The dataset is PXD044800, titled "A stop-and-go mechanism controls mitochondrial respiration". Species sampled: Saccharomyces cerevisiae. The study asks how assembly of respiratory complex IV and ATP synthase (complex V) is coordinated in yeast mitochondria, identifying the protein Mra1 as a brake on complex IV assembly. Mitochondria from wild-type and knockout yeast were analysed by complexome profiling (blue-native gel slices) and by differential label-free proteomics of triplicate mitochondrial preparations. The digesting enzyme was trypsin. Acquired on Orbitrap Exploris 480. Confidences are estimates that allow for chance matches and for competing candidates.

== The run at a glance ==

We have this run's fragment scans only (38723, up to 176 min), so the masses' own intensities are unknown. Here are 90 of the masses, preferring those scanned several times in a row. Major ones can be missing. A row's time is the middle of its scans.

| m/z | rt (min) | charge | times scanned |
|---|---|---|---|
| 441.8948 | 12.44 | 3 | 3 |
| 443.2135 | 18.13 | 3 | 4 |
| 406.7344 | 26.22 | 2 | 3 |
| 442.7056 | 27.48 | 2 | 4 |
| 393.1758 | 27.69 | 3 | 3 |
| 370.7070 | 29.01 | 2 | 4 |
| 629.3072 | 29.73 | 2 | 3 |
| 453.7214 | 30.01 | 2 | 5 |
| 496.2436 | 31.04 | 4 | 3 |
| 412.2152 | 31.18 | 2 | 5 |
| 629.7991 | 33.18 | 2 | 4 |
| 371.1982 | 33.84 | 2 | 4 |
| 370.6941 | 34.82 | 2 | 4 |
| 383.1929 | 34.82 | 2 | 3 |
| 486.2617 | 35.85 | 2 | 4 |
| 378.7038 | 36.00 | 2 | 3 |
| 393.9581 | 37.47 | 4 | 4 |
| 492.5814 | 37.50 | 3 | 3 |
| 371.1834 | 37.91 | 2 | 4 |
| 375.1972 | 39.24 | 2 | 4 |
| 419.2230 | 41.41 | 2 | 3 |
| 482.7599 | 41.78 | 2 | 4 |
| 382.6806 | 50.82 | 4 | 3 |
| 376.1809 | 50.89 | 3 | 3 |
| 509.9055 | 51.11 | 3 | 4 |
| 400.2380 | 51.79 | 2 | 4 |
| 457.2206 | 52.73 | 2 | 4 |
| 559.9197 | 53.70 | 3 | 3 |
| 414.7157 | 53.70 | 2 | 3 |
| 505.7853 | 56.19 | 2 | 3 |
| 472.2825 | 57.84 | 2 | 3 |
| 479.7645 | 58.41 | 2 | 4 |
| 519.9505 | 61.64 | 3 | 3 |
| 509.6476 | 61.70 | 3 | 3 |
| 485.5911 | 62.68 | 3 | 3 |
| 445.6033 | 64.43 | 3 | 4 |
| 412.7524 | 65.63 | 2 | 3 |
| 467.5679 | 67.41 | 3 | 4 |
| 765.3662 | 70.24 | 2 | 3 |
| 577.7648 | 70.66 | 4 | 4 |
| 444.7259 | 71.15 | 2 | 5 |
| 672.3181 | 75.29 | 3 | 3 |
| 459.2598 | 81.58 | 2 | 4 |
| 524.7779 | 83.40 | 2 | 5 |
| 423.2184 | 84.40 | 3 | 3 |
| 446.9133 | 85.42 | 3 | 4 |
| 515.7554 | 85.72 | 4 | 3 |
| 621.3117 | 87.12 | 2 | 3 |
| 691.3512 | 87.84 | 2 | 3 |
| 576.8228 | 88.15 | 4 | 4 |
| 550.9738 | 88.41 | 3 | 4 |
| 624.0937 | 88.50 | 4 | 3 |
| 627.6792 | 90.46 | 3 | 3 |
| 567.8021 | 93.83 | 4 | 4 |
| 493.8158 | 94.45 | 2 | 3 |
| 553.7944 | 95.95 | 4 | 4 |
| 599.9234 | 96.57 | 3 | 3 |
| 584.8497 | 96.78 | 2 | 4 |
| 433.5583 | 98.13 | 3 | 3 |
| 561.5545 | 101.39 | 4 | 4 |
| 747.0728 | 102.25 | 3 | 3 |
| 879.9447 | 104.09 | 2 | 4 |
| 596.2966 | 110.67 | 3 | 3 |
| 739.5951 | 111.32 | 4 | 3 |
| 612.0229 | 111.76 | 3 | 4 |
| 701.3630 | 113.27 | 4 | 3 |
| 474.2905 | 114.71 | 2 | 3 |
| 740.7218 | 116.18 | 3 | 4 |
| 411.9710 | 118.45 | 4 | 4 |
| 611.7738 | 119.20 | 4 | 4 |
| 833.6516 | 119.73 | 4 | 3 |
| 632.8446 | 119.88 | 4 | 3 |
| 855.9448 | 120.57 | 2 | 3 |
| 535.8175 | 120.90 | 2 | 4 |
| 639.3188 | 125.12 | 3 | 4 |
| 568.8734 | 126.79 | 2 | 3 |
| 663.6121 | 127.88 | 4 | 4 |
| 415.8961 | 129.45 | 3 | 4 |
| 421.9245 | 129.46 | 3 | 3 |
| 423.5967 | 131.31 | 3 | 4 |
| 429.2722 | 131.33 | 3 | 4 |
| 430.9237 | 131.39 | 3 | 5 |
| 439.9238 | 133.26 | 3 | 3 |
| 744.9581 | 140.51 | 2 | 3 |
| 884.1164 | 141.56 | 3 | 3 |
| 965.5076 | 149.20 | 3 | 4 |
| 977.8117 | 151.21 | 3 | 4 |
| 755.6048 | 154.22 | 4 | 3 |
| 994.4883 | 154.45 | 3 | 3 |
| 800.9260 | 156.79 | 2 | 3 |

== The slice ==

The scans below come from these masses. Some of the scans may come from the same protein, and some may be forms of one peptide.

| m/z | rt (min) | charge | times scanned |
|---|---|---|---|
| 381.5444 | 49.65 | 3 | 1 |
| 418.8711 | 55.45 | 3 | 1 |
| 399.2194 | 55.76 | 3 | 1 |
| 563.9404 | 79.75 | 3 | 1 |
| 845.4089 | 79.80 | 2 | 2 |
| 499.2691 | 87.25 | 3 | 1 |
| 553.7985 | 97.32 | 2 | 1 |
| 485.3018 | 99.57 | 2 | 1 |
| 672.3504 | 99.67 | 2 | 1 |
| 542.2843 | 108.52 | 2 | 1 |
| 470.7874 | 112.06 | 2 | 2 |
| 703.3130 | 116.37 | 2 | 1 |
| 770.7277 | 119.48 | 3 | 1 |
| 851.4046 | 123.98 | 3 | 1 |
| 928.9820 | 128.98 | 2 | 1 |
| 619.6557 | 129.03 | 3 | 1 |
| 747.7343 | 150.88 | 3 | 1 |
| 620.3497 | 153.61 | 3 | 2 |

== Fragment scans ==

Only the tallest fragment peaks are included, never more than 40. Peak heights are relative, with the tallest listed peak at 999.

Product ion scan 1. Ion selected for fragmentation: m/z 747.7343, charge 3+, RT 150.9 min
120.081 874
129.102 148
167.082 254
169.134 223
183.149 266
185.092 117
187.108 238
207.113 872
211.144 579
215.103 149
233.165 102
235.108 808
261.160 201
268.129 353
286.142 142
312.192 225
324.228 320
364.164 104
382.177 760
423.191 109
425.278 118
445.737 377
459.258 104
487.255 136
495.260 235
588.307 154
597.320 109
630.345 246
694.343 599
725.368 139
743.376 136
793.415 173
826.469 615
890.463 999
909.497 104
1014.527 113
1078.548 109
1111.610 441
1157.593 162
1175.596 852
Plausible peptides:
* SFFLFTPLLPSTPVGTIEM[Oxidation]K, 99%
Peak assignments:
120.081 874 immonium F
129.102 148 y(1)-H2O
167.082 254 internal PS-H2O
169.134 223 ?
183.149 266 internal PL-CO
185.092 117 internal PS
187.108 238 ?
207.113 872 a(2)
211.144 579 internal PL
215.103 149 ?
233.165 102 internal FL-CO
235.108 808 b(2)
261.160 201 internal FL
268.129 353 internal PST-H2O
286.142 142 internal PST
312.192 225 internal TPL
324.228 320 internal PLL
364.164 104 b(3)-H2O
382.177 760 b(3)
423.191 109 y(3)
425.278 118 internal TPLL
445.737 377 y(8)^2
459.258 104 internal LFTP
487.255 136 y(9)-H2O^2
495.260 235 b(4)
588.307 154 y(11)^2
597.320 109 internal PVGTIE
630.345 246 y(6)-CH4SO
694.343 599 y(6)
725.368 139 b(6)-H2O
743.376 136 b(6)
793.415 173 y(7)
826.469 615 y(8)-CH4SO
890.463 999 y(8)
909.497 104 ?
1014.527 113 ?
1078.548 109 y(10)
1111.610 441 ?
1157.593 162 y(11)-H2O
1175.596 852 y(11)

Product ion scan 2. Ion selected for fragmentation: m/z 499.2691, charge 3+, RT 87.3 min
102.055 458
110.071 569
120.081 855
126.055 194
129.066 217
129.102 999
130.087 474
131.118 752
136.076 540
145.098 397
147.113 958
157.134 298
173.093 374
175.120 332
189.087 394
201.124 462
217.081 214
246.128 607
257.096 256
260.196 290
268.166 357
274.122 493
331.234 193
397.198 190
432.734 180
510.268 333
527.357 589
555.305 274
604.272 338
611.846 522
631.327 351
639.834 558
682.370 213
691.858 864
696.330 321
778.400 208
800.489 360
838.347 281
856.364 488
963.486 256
Plausible peptides:
* LC[Carbamidomethyl]LGDHSSVPVALK, 99%
Peak assignments:
102.055 458 ?
110.071 569 immonium H
120.081 855 ?
126.055 194 ?
129.066 217 ?
129.102 999 y(1)-H2O
130.087 474 y(1)-NH3
131.118 752 ?
136.076 540 ?
145.098 397 ?
147.113 958 y(1)
157.134 298 ?
173.093 374 ?
175.120 332 ?
189.087 394 ?
201.124 462 ?
217.081 214 ?
246.128 607 a(2)
257.096 256 ?
260.196 290 y(2)
268.166 357 internal PVA
274.122 493 b(2)
331.234 193 y(3)
397.198 190 ?
432.734 180 ?
510.268 333 ?
527.357 589 y(5)
555.305 274 y(11)^2
604.272 338 ?
611.846 522 y(12)^2
631.327 351 ?
639.834 558 ?
682.370 213 ?
691.858 864 y(13)^2
696.330 321 ?
778.400 208 ?
800.489 360 y(8)
838.347 281 ?
856.364 488 ?
963.486 256 ?

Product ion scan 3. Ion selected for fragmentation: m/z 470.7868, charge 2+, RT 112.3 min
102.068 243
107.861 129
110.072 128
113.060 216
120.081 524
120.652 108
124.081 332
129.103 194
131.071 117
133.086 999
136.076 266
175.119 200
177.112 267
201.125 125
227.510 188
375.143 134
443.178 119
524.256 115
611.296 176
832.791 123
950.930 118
Plausible peptides: no confident match

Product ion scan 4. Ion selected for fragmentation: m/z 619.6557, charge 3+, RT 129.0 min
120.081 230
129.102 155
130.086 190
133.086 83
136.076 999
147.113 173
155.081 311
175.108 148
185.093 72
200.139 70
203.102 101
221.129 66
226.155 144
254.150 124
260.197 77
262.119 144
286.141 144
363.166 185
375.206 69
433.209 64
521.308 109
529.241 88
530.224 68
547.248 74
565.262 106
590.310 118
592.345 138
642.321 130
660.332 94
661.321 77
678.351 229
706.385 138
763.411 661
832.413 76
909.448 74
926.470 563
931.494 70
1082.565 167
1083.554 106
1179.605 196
Plausible peptides:
* TTTFNIPGVYGNANFLK, 99%
Peak assignments:
120.081 230 immonium F
129.102 155 y(1)-H2O
130.086 190 y(1)-NH3
133.086 83 ?
136.076 999 immonium Y
147.113 173 y(1)
155.081 311 internal PG
175.108 148 a(2)
185.093 72 b(2)-H2O
200.139 70 ?
203.102 101 b(2)
221.129 66 ?
226.155 144 ?
254.150 124 internal PGV
260.197 77 y(2)
262.119 144 internal FN
286.141 144 b(3)-H2O
363.166 185 internal TFN
375.206 69 ?
433.209 64 b(4)-H2O
521.308 109 y(4)
529.241 88 ?
530.224 68 ?
547.248 74 b(5)-H2O
565.262 106 b(5)
590.310 118 y(11)^2
592.345 138 y(5)
642.321 130 ?
660.332 94 b(6)-H2O
661.321 77 b(6)-NH3
678.351 229 b(6)
706.385 138 y(6)
763.411 661 y(7)
832.413 76 b(8)
909.448 74 y(8)-NH3
926.470 563 y(8)
931.494 70 b(9)
1082.565 167 y(10)
1083.554 106 ?
1179.605 196 y(11)

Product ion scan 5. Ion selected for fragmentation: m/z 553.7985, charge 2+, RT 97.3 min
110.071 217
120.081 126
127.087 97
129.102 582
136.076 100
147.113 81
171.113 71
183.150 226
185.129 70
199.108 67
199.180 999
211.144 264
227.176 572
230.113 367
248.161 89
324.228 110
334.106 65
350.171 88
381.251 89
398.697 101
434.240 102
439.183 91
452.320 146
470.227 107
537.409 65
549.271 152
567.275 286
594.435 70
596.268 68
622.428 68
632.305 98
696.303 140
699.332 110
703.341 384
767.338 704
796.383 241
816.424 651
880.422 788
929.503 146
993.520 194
Plausible peptides:
* ILIAM[Oxidation]DWTK, 99%
Peak assignments:
110.071 217 ?
120.081 126 ?
127.087 97 ?
129.102 582 y(1)-H2O
136.076 100 ?
147.113 81 y(1)
171.113 71 ?
183.150 226 ?
185.129 70 internal IA
199.108 67 ?
199.180 999 a(2)
211.144 264 ?
227.176 572 b(2)
230.113 367 ?
248.161 89 y(2)
324.228 110 ?
334.106 65 internal AM[Oxidation]D
350.171 88 ?
381.251 89 ?
398.697 101 ?
434.240 102 y(3)
439.183 91 ?
452.320 146 ?
470.227 107 ?
537.409 65 ?
549.271 152 y(4)
567.275 286 ?
594.435 70 ?
596.268 68 ?
622.428 68 ?
632.305 98 y(5)-CH4SO
696.303 140 y(5)
699.332 110 ?
703.341 384 y(6)-CH4SO
767.338 704 y(6)
796.383 241 ?
816.424 651 y(7)-CH4SO
880.422 788 y(7)
929.503 146 y(8)-CH4SO
993.520 194 y(8)

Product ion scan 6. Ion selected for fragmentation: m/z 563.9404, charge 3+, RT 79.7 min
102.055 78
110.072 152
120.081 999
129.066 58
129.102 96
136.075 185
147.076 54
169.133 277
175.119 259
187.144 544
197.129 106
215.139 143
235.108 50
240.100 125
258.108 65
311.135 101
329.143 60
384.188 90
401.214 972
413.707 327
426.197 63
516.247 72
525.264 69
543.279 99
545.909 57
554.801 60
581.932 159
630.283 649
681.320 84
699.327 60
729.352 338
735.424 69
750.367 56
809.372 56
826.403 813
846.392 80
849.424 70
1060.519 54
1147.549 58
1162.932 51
Plausible peptides:
* TIEQASSFPVNDPER, 99%
Peak assignments:
102.055 78 immonium E
110.072 152 ?
120.081 999 immonium F
129.066 58 ?
129.102 96 ?
136.075 185 ?
147.076 54 ?
169.133 277 ?
175.119 259 y(1)
187.144 544 a(2)
197.129 106 b(2)-H2O
215.139 143 b(2)
235.108 50 internal SF
240.100 125 internal EQ-H2O
258.108 65 internal EQ
311.135 101 internal EQA-H2O
329.143 60 internal EQA
384.188 90 y(3)-NH3
401.214 972 y(3)
413.707 327 y(7)^2
426.197 63 internal PVND
516.247 72 ?
525.264 69 b(5)-H2O
543.279 99 b(5)
545.909 57 ?
554.801 60 ?
581.932 159 ?
630.283 649 y(5)
681.320 84 ?
699.327 60 b(7)-H2O
729.352 338 y(6)
735.424 69 ?
750.367 56 ?
809.372 56 y(7)-NH3
826.403 813 y(7)
846.392 80 b(8)-H2O
849.424 70 ?
1060.519 54 ?
1147.549 58 ?
1162.932 51 ?

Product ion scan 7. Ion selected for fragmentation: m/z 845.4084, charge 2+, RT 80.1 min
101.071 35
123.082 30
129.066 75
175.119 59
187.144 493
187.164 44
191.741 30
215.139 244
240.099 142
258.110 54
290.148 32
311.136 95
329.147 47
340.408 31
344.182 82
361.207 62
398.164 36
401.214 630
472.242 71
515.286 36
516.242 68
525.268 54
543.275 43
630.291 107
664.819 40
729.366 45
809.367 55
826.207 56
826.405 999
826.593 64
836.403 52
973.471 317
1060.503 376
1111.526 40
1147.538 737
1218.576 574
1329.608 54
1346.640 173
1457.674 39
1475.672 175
The same neutral mass as scan 6, in a different charge state and at about the same time. Shared peaks include that scan's b(2), b(5), y(1), y(3), y(5), y(6) and y(7).
Plausible peptides:
* TIEQASSFPVNDPER, 99%
Peak assignments:
101.071 35 immonium Q
123.082 30 ?
129.066 75 ?
175.119 59 y(1)
187.144 493 a(2)
187.164 44 ?
191.741 30 ?
215.139 244 b(2)
240.099 142 internal EQ-H2O
258.110 54 internal EQ
290.148 32 ?
311.136 95 internal EQA-H2O
329.147 47 internal EQA
340.408 31 ?
344.182 82 b(3)
361.207 62 ?
398.164 36 ?
401.214 630 y(3)
472.242 71 b(4)
515.286 36 a(5)
516.242 68 y(4)
525.268 54 b(5)-H2O
543.275 43 b(5)
630.291 107 y(5)
664.819 40 y(12)-H2O^2
729.366 45 y(6)
809.367 55 y(7)-NH3
826.207 56 ?
826.405 999 y(7)
826.593 64 ?
836.403 52 p-H2O^2
973.471 317 y(8)
1060.503 376 y(9)
1111.526 40 ?
1147.538 737 y(10)
1218.576 574 y(11)
1329.608 54 y(12)-NH3
1346.640 173 y(12)
1457.674 39 y(13)-H2O
1475.672 175 y(13)

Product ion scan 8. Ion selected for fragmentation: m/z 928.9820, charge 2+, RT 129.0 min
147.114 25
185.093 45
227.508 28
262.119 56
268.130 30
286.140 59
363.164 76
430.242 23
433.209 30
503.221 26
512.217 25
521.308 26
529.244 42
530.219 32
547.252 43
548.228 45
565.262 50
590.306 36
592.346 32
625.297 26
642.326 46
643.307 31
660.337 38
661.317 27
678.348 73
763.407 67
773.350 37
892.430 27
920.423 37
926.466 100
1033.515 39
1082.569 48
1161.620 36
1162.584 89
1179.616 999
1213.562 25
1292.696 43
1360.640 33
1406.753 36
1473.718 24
The same neutral mass as scan 4, in a different charge state and at about the same time. Shared peaks include that scan's y(1), y(4), y(5), y(7), y(8), y(10), y(11) and y(11)^2.
Plausible peptides:
* TTTFNIPGVYGNANFLK, 99%
Peak assignments:
147.114 25 y(1)
185.093 45 b(2)-H2O
227.508 28 ?
262.119 56 internal FN
268.130 30 ?
286.140 59 b(3)-H2O
363.164 76 internal TFN
430.242 23 ?
433.209 30 b(4)-H2O
503.221 26 ?
512.217 25 ?
521.308 26 y(4)
529.244 42 ?
530.219 32 ?
547.252 43 b(5)-H2O
548.228 45 b(5)-NH3
565.262 50 b(5)
590.306 36 y(11)^2
592.346 32 y(5)
625.297 26 ?
642.326 46 ?
643.307 31 ?
660.337 38 b(6)-H2O
661.317 27 b(6)-NH3
678.348 73 b(6)
763.407 67 y(7)
773.350 37 ?
892.430 27 ?
920.423 37 ?
926.466 100 y(8)
1033.515 39 ?
1082.569 48 y(10)
1161.620 36 ?
1162.584 89 y(11)-NH3
1179.616 999 y(11)
1213.562 25 ?
1292.696 43 y(12)
1360.640 33 ?
1406.753 36 y(13)
1473.718 24 ?

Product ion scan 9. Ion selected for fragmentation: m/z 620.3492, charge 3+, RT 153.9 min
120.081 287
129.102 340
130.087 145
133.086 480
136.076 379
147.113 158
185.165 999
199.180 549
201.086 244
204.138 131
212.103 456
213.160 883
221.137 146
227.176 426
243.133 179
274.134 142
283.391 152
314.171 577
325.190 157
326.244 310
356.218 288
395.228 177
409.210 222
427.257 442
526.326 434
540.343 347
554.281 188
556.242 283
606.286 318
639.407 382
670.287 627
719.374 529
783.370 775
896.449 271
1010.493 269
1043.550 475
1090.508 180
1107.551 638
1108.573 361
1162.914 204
Plausible peptides:
* VILIEALPNILNM[Oxidation]FDK, 99%
Peak assignments:
120.081 287 immonium F
129.102 340 y(1)-H2O
130.087 145 y(1)-NH3
133.086 480 ?
136.076 379 ?
147.113 158 y(1)
185.165 999 a(2)
199.180 549 internal IL-CO
201.086 244 internal EA
204.138 131 ?
212.103 456 internal PN
213.160 883 b(2)
221.137 146 ?
227.176 426 internal IL
243.133 179 internal IE
274.134 142 ?
283.391 152 ?
314.171 577 internal IEA
325.190 157 ?
326.244 310 b(3)
356.218 288 internal LIE
395.228 177 ?
409.210 222 y(3)
427.257 442 internal LIEA
526.326 434 ?
540.343 347 ?
554.281 188 y(9)^2
556.242 283 y(4)
606.286 318 y(5)-CH4SO
639.407 382 b(6)
670.287 627 y(5)
719.374 529 y(6)-CH4SO
783.370 775 y(6)
896.449 271 y(7)
1010.493 269 y(8)
1043.550 475 y(9)-CH4SO
1090.508 180 ?
1107.551 638 y(9)
1108.573 361 ?
1162.914 204 ?

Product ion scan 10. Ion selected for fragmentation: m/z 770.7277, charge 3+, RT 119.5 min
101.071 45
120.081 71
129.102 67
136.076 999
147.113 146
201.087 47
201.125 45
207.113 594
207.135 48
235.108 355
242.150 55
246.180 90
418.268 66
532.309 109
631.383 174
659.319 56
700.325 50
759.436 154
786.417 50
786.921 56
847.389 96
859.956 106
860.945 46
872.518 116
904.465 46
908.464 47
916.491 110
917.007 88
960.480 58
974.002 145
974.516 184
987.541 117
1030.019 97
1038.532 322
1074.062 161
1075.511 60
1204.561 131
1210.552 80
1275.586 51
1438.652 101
Plausible peptides:
* YAEDLFARDEIDLQVNTAVK, 99%
Peak assignments:
101.071 45 immonium Q
120.081 71 immonium F
129.102 67 y(1)-H2O
136.076 999 immonium Y
147.113 146 y(1)
201.087 47 internal AE
201.125 45 y(4)-NH3^2
207.113 594 a(2)
207.135 48 ?
235.108 355 b(2)
242.150 55 internal LQ
246.180 90 y(2)
418.268 66 y(4)
532.309 109 y(5)
631.383 174 y(6)
659.319 56 ?
700.325 50 ?
759.436 154 y(7)
786.417 50 y(14)^2
786.921 56 y(14)^2 M+1
847.389 96 ?
859.956 106 y(15)^2
860.945 46 ?
872.518 116 y(8)
904.465 46 ?
908.464 47 ?
916.491 110 y(16)^2
917.007 88 ?
960.480 58 ?
974.002 145 y(17)^2
974.516 184 ?
987.541 117 y(9)
1030.019 97 y(18)-NH3^2
1038.532 322 y(18)^2
1074.062 161 y(19)^2
1075.511 60 ?
1204.561 131 ?
1210.552 80 b(10)
1275.586 51 ?
1438.652 101 b(12)

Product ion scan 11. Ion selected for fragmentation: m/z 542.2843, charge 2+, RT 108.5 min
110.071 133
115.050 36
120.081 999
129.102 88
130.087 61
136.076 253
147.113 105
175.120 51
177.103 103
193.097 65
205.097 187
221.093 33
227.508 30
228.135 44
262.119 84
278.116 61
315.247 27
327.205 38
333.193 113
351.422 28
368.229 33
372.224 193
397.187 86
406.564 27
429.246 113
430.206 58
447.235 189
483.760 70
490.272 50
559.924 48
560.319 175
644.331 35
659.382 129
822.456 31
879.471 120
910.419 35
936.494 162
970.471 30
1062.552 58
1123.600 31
Plausible peptides:
* FGGYVINWK, 99%
Peak assignments:
110.071 133 ?
115.050 36 internal GG
120.081 999 immonium F
129.102 88 y(1)-H2O
130.087 61 y(1)-NH3
136.076 253 immonium Y
147.113 105 y(1)
175.120 51 ?
177.103 103 a(2)
193.097 65 internal GY-CO
205.097 187 b(2)
221.093 33 internal GY
227.508 30 ?
228.135 44 internal IN
262.119 84 b(3)
278.116 61 internal GGY
315.247 27 ?
327.205 38 internal VIN
333.193 113 y(2)
351.422 28 ?
368.229 33 ?
372.224 193 ?
397.187 86 ?
406.564 27 ?
429.246 113 ?
430.206 58 y(3)-NH3
447.235 189 y(3)
483.760 70 ?
490.272 50 ?
559.924 48 ?
560.319 175 y(4)
644.331 35 ?
659.382 129 y(5)
822.456 31 y(6)
879.471 120 y(7)
910.419 35 ?
936.494 162 y(8)
970.471 30 ?
1062.552 58 ?
1123.600 31 ?

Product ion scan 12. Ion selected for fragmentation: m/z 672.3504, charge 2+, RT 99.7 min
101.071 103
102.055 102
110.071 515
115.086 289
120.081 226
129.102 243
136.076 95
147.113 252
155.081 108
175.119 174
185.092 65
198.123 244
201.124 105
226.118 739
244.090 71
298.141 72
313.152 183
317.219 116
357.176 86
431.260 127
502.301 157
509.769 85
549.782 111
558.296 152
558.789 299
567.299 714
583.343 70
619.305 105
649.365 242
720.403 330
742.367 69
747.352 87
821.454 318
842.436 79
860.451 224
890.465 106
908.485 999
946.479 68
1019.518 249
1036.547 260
Plausible peptides:
* [Gln->pyro-Glu]-QVPQSTAFANGLK, 99%
Peak assignments:
101.071 103 immonium Q
102.055 102 ?
110.071 515 ?
115.086 289 ?
120.081 226 immonium F
129.102 243 y(1)-H2O
136.076 95 ?
147.113 252 y(1)
155.081 108 ?
175.119 174 ?
185.092 65 ?
198.123 244 internal PQ-CO
201.124 105 ?
226.118 739 internal PQ
244.090 71 ?
298.141 72 ?
313.152 183 internal PQS
317.219 116 y(3)
357.176 86 ?
431.260 127 y(4)
502.301 157 y(5)
509.769 85 y(10)-H2O^2
549.782 111 ?
558.296 152 y(11)-H2O^2
558.789 299 y(11)-NH3^2
567.299 714 y(11)^2
583.343 70 ?
619.305 105 ?
649.365 242 y(6)
720.403 330 y(7)
742.367 69 ?
747.352 87 ?
821.454 318 y(8)
842.436 79 ?
860.451 224 ?
890.465 106 y(9)-H2O
908.485 999 y(9)
946.479 68 ?
1019.518 249 y(10)-NH3
1036.547 260 y(10)

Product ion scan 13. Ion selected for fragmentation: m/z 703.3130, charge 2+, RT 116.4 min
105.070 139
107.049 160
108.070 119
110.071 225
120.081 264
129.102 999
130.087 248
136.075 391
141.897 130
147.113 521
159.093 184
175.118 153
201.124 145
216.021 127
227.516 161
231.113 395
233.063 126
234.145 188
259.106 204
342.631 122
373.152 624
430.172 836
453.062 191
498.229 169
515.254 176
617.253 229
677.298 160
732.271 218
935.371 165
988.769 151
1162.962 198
Plausible peptides: no reliable match

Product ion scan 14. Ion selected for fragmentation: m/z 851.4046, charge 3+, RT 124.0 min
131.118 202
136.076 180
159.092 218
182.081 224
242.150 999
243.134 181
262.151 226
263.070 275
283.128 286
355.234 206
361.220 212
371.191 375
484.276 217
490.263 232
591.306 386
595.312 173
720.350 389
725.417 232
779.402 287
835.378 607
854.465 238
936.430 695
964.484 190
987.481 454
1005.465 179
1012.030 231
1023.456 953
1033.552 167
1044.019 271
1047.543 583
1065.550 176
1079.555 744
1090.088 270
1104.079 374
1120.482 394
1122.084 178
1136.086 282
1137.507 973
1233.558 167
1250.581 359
Plausible peptides:
* LQIEQLEWDM[Oxidation]LNSTDETEVSR, 90%
Peak assignments:
131.118 202 ?
136.076 180 ?
159.092 218 immonium W
182.081 224 ?
242.150 999 b(2)
243.134 181 internal IE
262.151 226 y(2)
263.070 275 internal DM[Oxidation]
283.128 286 ?
355.234 206 b(3)
361.220 212 y(3)
371.191 375 internal QIE
484.276 217 b(4)
490.263 232 y(4)
591.306 386 y(5)
595.312 173 b(5)-NH3
720.350 389 y(6)
725.417 232 b(6)
779.402 287 ?
835.378 607 y(7)
854.465 238 b(7)
936.430 695 y(8)
964.484 190 ?
987.481 454 ?
1005.465 179 ?
1012.030 231 ?
1023.456 953 y(9)
1033.552 167 ?
1044.019 271 ?
1047.543 583 ?
1065.550 176 ?
1079.555 744 ?
1090.088 270 ?
1104.079 374 ?
1120.482 394 y(10)-NH3
1122.084 178 ?
1136.086 282 ?
1137.507 973 y(10)
1233.558 167 y(11)-NH3
1250.581 359 y(11)

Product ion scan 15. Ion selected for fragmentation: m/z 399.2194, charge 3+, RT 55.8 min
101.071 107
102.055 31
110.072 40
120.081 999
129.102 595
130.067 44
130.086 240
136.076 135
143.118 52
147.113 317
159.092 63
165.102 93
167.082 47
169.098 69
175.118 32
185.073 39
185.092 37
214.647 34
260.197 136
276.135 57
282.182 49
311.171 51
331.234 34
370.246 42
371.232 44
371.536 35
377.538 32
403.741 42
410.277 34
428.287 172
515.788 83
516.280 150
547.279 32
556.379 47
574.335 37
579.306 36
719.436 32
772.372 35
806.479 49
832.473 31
Plausible peptides:
* FQNSYKPALK, 99%
Peak assignments:
101.071 107 immonium Q
102.055 31 ?
110.072 40 ?
120.081 999 immonium F
129.102 595 y(1)-H2O
130.067 44 ?
130.086 240 y(1)-NH3
136.076 135 immonium Y
143.118 52 ?
147.113 317 y(1)
159.092 63 ?
165.102 93 ?
167.082 47 ?
169.098 69 internal PA
175.118 32 ?
185.073 39 ?
185.092 37 ?
214.647 34 y(4)^2
260.197 136 y(2)
276.135 57 b(2)
282.182 49 internal PAL
311.171 51 ?
331.234 34 y(3)
370.246 42 ?
371.232 44 ?
371.536 35 ?
377.538 32 ?
403.741 42 y(7)^2
410.277 34 y(4)-H2O
428.287 172 y(4)
515.788 83 y(9)-H2O^2
516.280 150 y(9)-NH3^2
547.279 32 ?
556.379 47 y(5)
574.335 37 ?
579.306 36 ?
719.436 32 ?
772.372 35 ?
806.479 49 y(7)
832.473 31 ?

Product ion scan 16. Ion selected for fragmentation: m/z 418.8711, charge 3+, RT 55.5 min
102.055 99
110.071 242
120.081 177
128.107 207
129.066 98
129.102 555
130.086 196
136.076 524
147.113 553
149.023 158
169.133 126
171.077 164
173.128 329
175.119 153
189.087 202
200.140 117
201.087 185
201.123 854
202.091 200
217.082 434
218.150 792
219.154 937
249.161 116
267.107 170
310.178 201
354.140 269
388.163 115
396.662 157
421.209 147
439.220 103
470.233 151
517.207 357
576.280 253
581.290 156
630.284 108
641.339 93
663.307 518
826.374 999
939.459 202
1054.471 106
Plausible peptides:
* VTDIYSHEYK, 99%
Peak assignments:
102.055 99 immonium E
110.071 242 immonium H
120.081 177 ?
128.107 207 ?
129.066 98 ?
129.102 555 y(1)-H2O
130.086 196 y(1)-NH3
136.076 524 immonium Y
147.113 553 y(1)
149.023 158 ?
169.133 126 ?
171.077 164 ?
173.128 329 a(2)
175.119 153 ?
189.087 202 internal TD-CO
200.140 117 ?
201.087 185 ?
201.123 854 b(2)
202.091 200 ?
217.082 434 internal TD
218.150 792 ?
219.154 937 ?
249.161 116 ?
267.107 170 internal HE
310.178 201 y(2)
354.140 269 internal SHE
388.163 115 internal YSH
396.662 157 ?
421.209 147 y(3)-H2O
439.220 103 y(3)
470.233 151 y(7)^2
517.207 357 internal YSHE
576.280 253 y(4)
581.290 156 ?
630.284 108 ?
641.339 93 ?
663.307 518 y(5)
826.374 999 y(6)
939.459 202 y(7)
1054.471 106 ?

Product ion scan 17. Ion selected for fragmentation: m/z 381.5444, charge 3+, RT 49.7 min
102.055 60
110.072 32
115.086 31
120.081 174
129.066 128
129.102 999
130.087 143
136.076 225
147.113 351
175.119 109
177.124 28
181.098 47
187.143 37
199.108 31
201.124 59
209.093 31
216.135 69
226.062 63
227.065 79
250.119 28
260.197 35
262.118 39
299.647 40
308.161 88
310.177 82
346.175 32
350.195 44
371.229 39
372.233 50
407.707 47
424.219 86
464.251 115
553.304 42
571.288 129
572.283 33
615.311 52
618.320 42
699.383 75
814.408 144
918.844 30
Plausible peptides:
* SKLDKFNYK, 99%
Peak assignments:
102.055 60 ?
110.072 32 ?
115.086 31 ?
120.081 174 immonium F
129.066 128 ?
129.102 999 y(1)-H2O
130.087 143 y(1)-NH3
136.076 225 immonium Y
147.113 351 y(1)
175.119 109 ?
177.124 28 ?
181.098 47 ?
187.143 37 ?
199.108 31 b(2)-NH3
201.124 59 ?
209.093 31 ?
216.135 69 b(2)
226.062 63 ?
227.065 79 ?
250.119 28 ?
260.197 35 ?
262.118 39 internal FN
299.647 40 ?
308.161 88 ?
310.177 82 y(2)
346.175 32 ?
350.195 44 y(5)^2
371.229 39 ?
372.233 50 ?
407.707 47 y(6)^2
424.219 86 y(3)
464.251 115 y(7)^2
553.304 42 ?
571.288 129 y(4)
572.283 33 ?
615.311 52 ?
618.320 42 ?
699.383 75 y(5)
814.408 144 y(6)
918.844 30 ?

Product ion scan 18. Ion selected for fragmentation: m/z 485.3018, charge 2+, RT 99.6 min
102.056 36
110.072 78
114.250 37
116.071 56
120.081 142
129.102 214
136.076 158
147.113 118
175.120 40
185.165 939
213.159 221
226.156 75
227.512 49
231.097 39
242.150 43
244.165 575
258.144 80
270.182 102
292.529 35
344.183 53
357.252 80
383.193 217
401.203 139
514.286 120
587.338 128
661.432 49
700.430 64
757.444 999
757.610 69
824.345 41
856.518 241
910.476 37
Plausible peptides:
* LVRSRNPK, 45%
* none of these, 55%
Peak assignments:
102.056 36 ?
110.072 78 ?
114.250 37 ?
116.071 56 ?
120.081 142 ?
129.102 214 y(1)-H2O
136.076 158 ?
147.113 118 y(1)
175.120 40 ?
185.165 939 a(2)
213.159 221 b(2)
226.156 75 y(2)-H2O
227.512 49 ?
231.097 39 ?
242.150 43 ?
244.165 575 y(2)
258.144 80 ?
270.182 102 ?
292.529 35 ?
344.183 53 ?
357.252 80 ?
383.193 217 ?
401.203 139 ?
514.286 120 internal RSRN
587.338 128 ?
661.432 49 ?
700.430 64 ?
757.444 999 y(6)
757.610 69 ?
824.345 41 ?
856.518 241 y(7)
910.476 37 ?

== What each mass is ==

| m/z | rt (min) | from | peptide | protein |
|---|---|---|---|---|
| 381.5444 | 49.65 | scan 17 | SKLDKFNYK | NDE2 |
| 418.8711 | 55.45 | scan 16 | VTDIYSHEYK | POM152 |
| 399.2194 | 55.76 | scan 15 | FQNSYKPALK | POM152 |
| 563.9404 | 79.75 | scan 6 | TIEQASSFPVNDPER | NDE2 |
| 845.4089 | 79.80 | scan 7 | TIEQASSFPVNDPER | NDE2 |
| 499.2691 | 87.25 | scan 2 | LC[Carbamidomethyl]LGDHSSVPVALK | POM152 |
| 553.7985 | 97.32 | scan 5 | ILIAM[Oxidation]DWTK | NDE2 |
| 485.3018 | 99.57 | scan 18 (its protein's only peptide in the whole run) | LVRSRNPK (only a guess) | YER156C, if the peptide is right (rests on one peptide) |
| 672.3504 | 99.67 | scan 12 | [Gln->pyro-Glu]-QVPQSTAFANGLK | NDE2 |
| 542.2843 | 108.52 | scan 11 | FGGYVINWK | MRPL27 |
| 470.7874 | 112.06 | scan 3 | unknown | - |
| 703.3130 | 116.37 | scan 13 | unknown | - |
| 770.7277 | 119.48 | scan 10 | YAEDLFARDEIDLQVNTAVK | NDE2 |
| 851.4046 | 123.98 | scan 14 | LQIEQLEWDM[Oxidation]LNSTDETEVSR | NDE2 |
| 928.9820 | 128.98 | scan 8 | TTTFNIPGVYGNANFLK | NDE2 |
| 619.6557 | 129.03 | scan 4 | TTTFNIPGVYGNANFLK | NDE2 |
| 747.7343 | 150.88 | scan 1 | SFFLFTPLLPSTPVGTIEM[Oxidation]K | NDE2 |
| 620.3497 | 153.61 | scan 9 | VILIEALPNILNM[Oxidation]FDK | NDE2 |

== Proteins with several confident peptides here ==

- Scans 1, 4, 5, 6, 7, 8, 9, 10, 12, 14 and 17: 9 peptides of External NADH-ubiquinone oxidoreductase 2, mitochondrial (NDE2, Q07500). These scans cover residues 84-96, 130-149, 211-227, 242-256, 299-314, 319-338, 439-459, 469-477 and 527-535 of its 545 residues.
- Scans 2, 15 and 16: 3 peptides of Nucleoporin POM152 (POM152, P39685). These scans cover residues 733-746, 876-885 and 1299-1308 of its 1337 residues.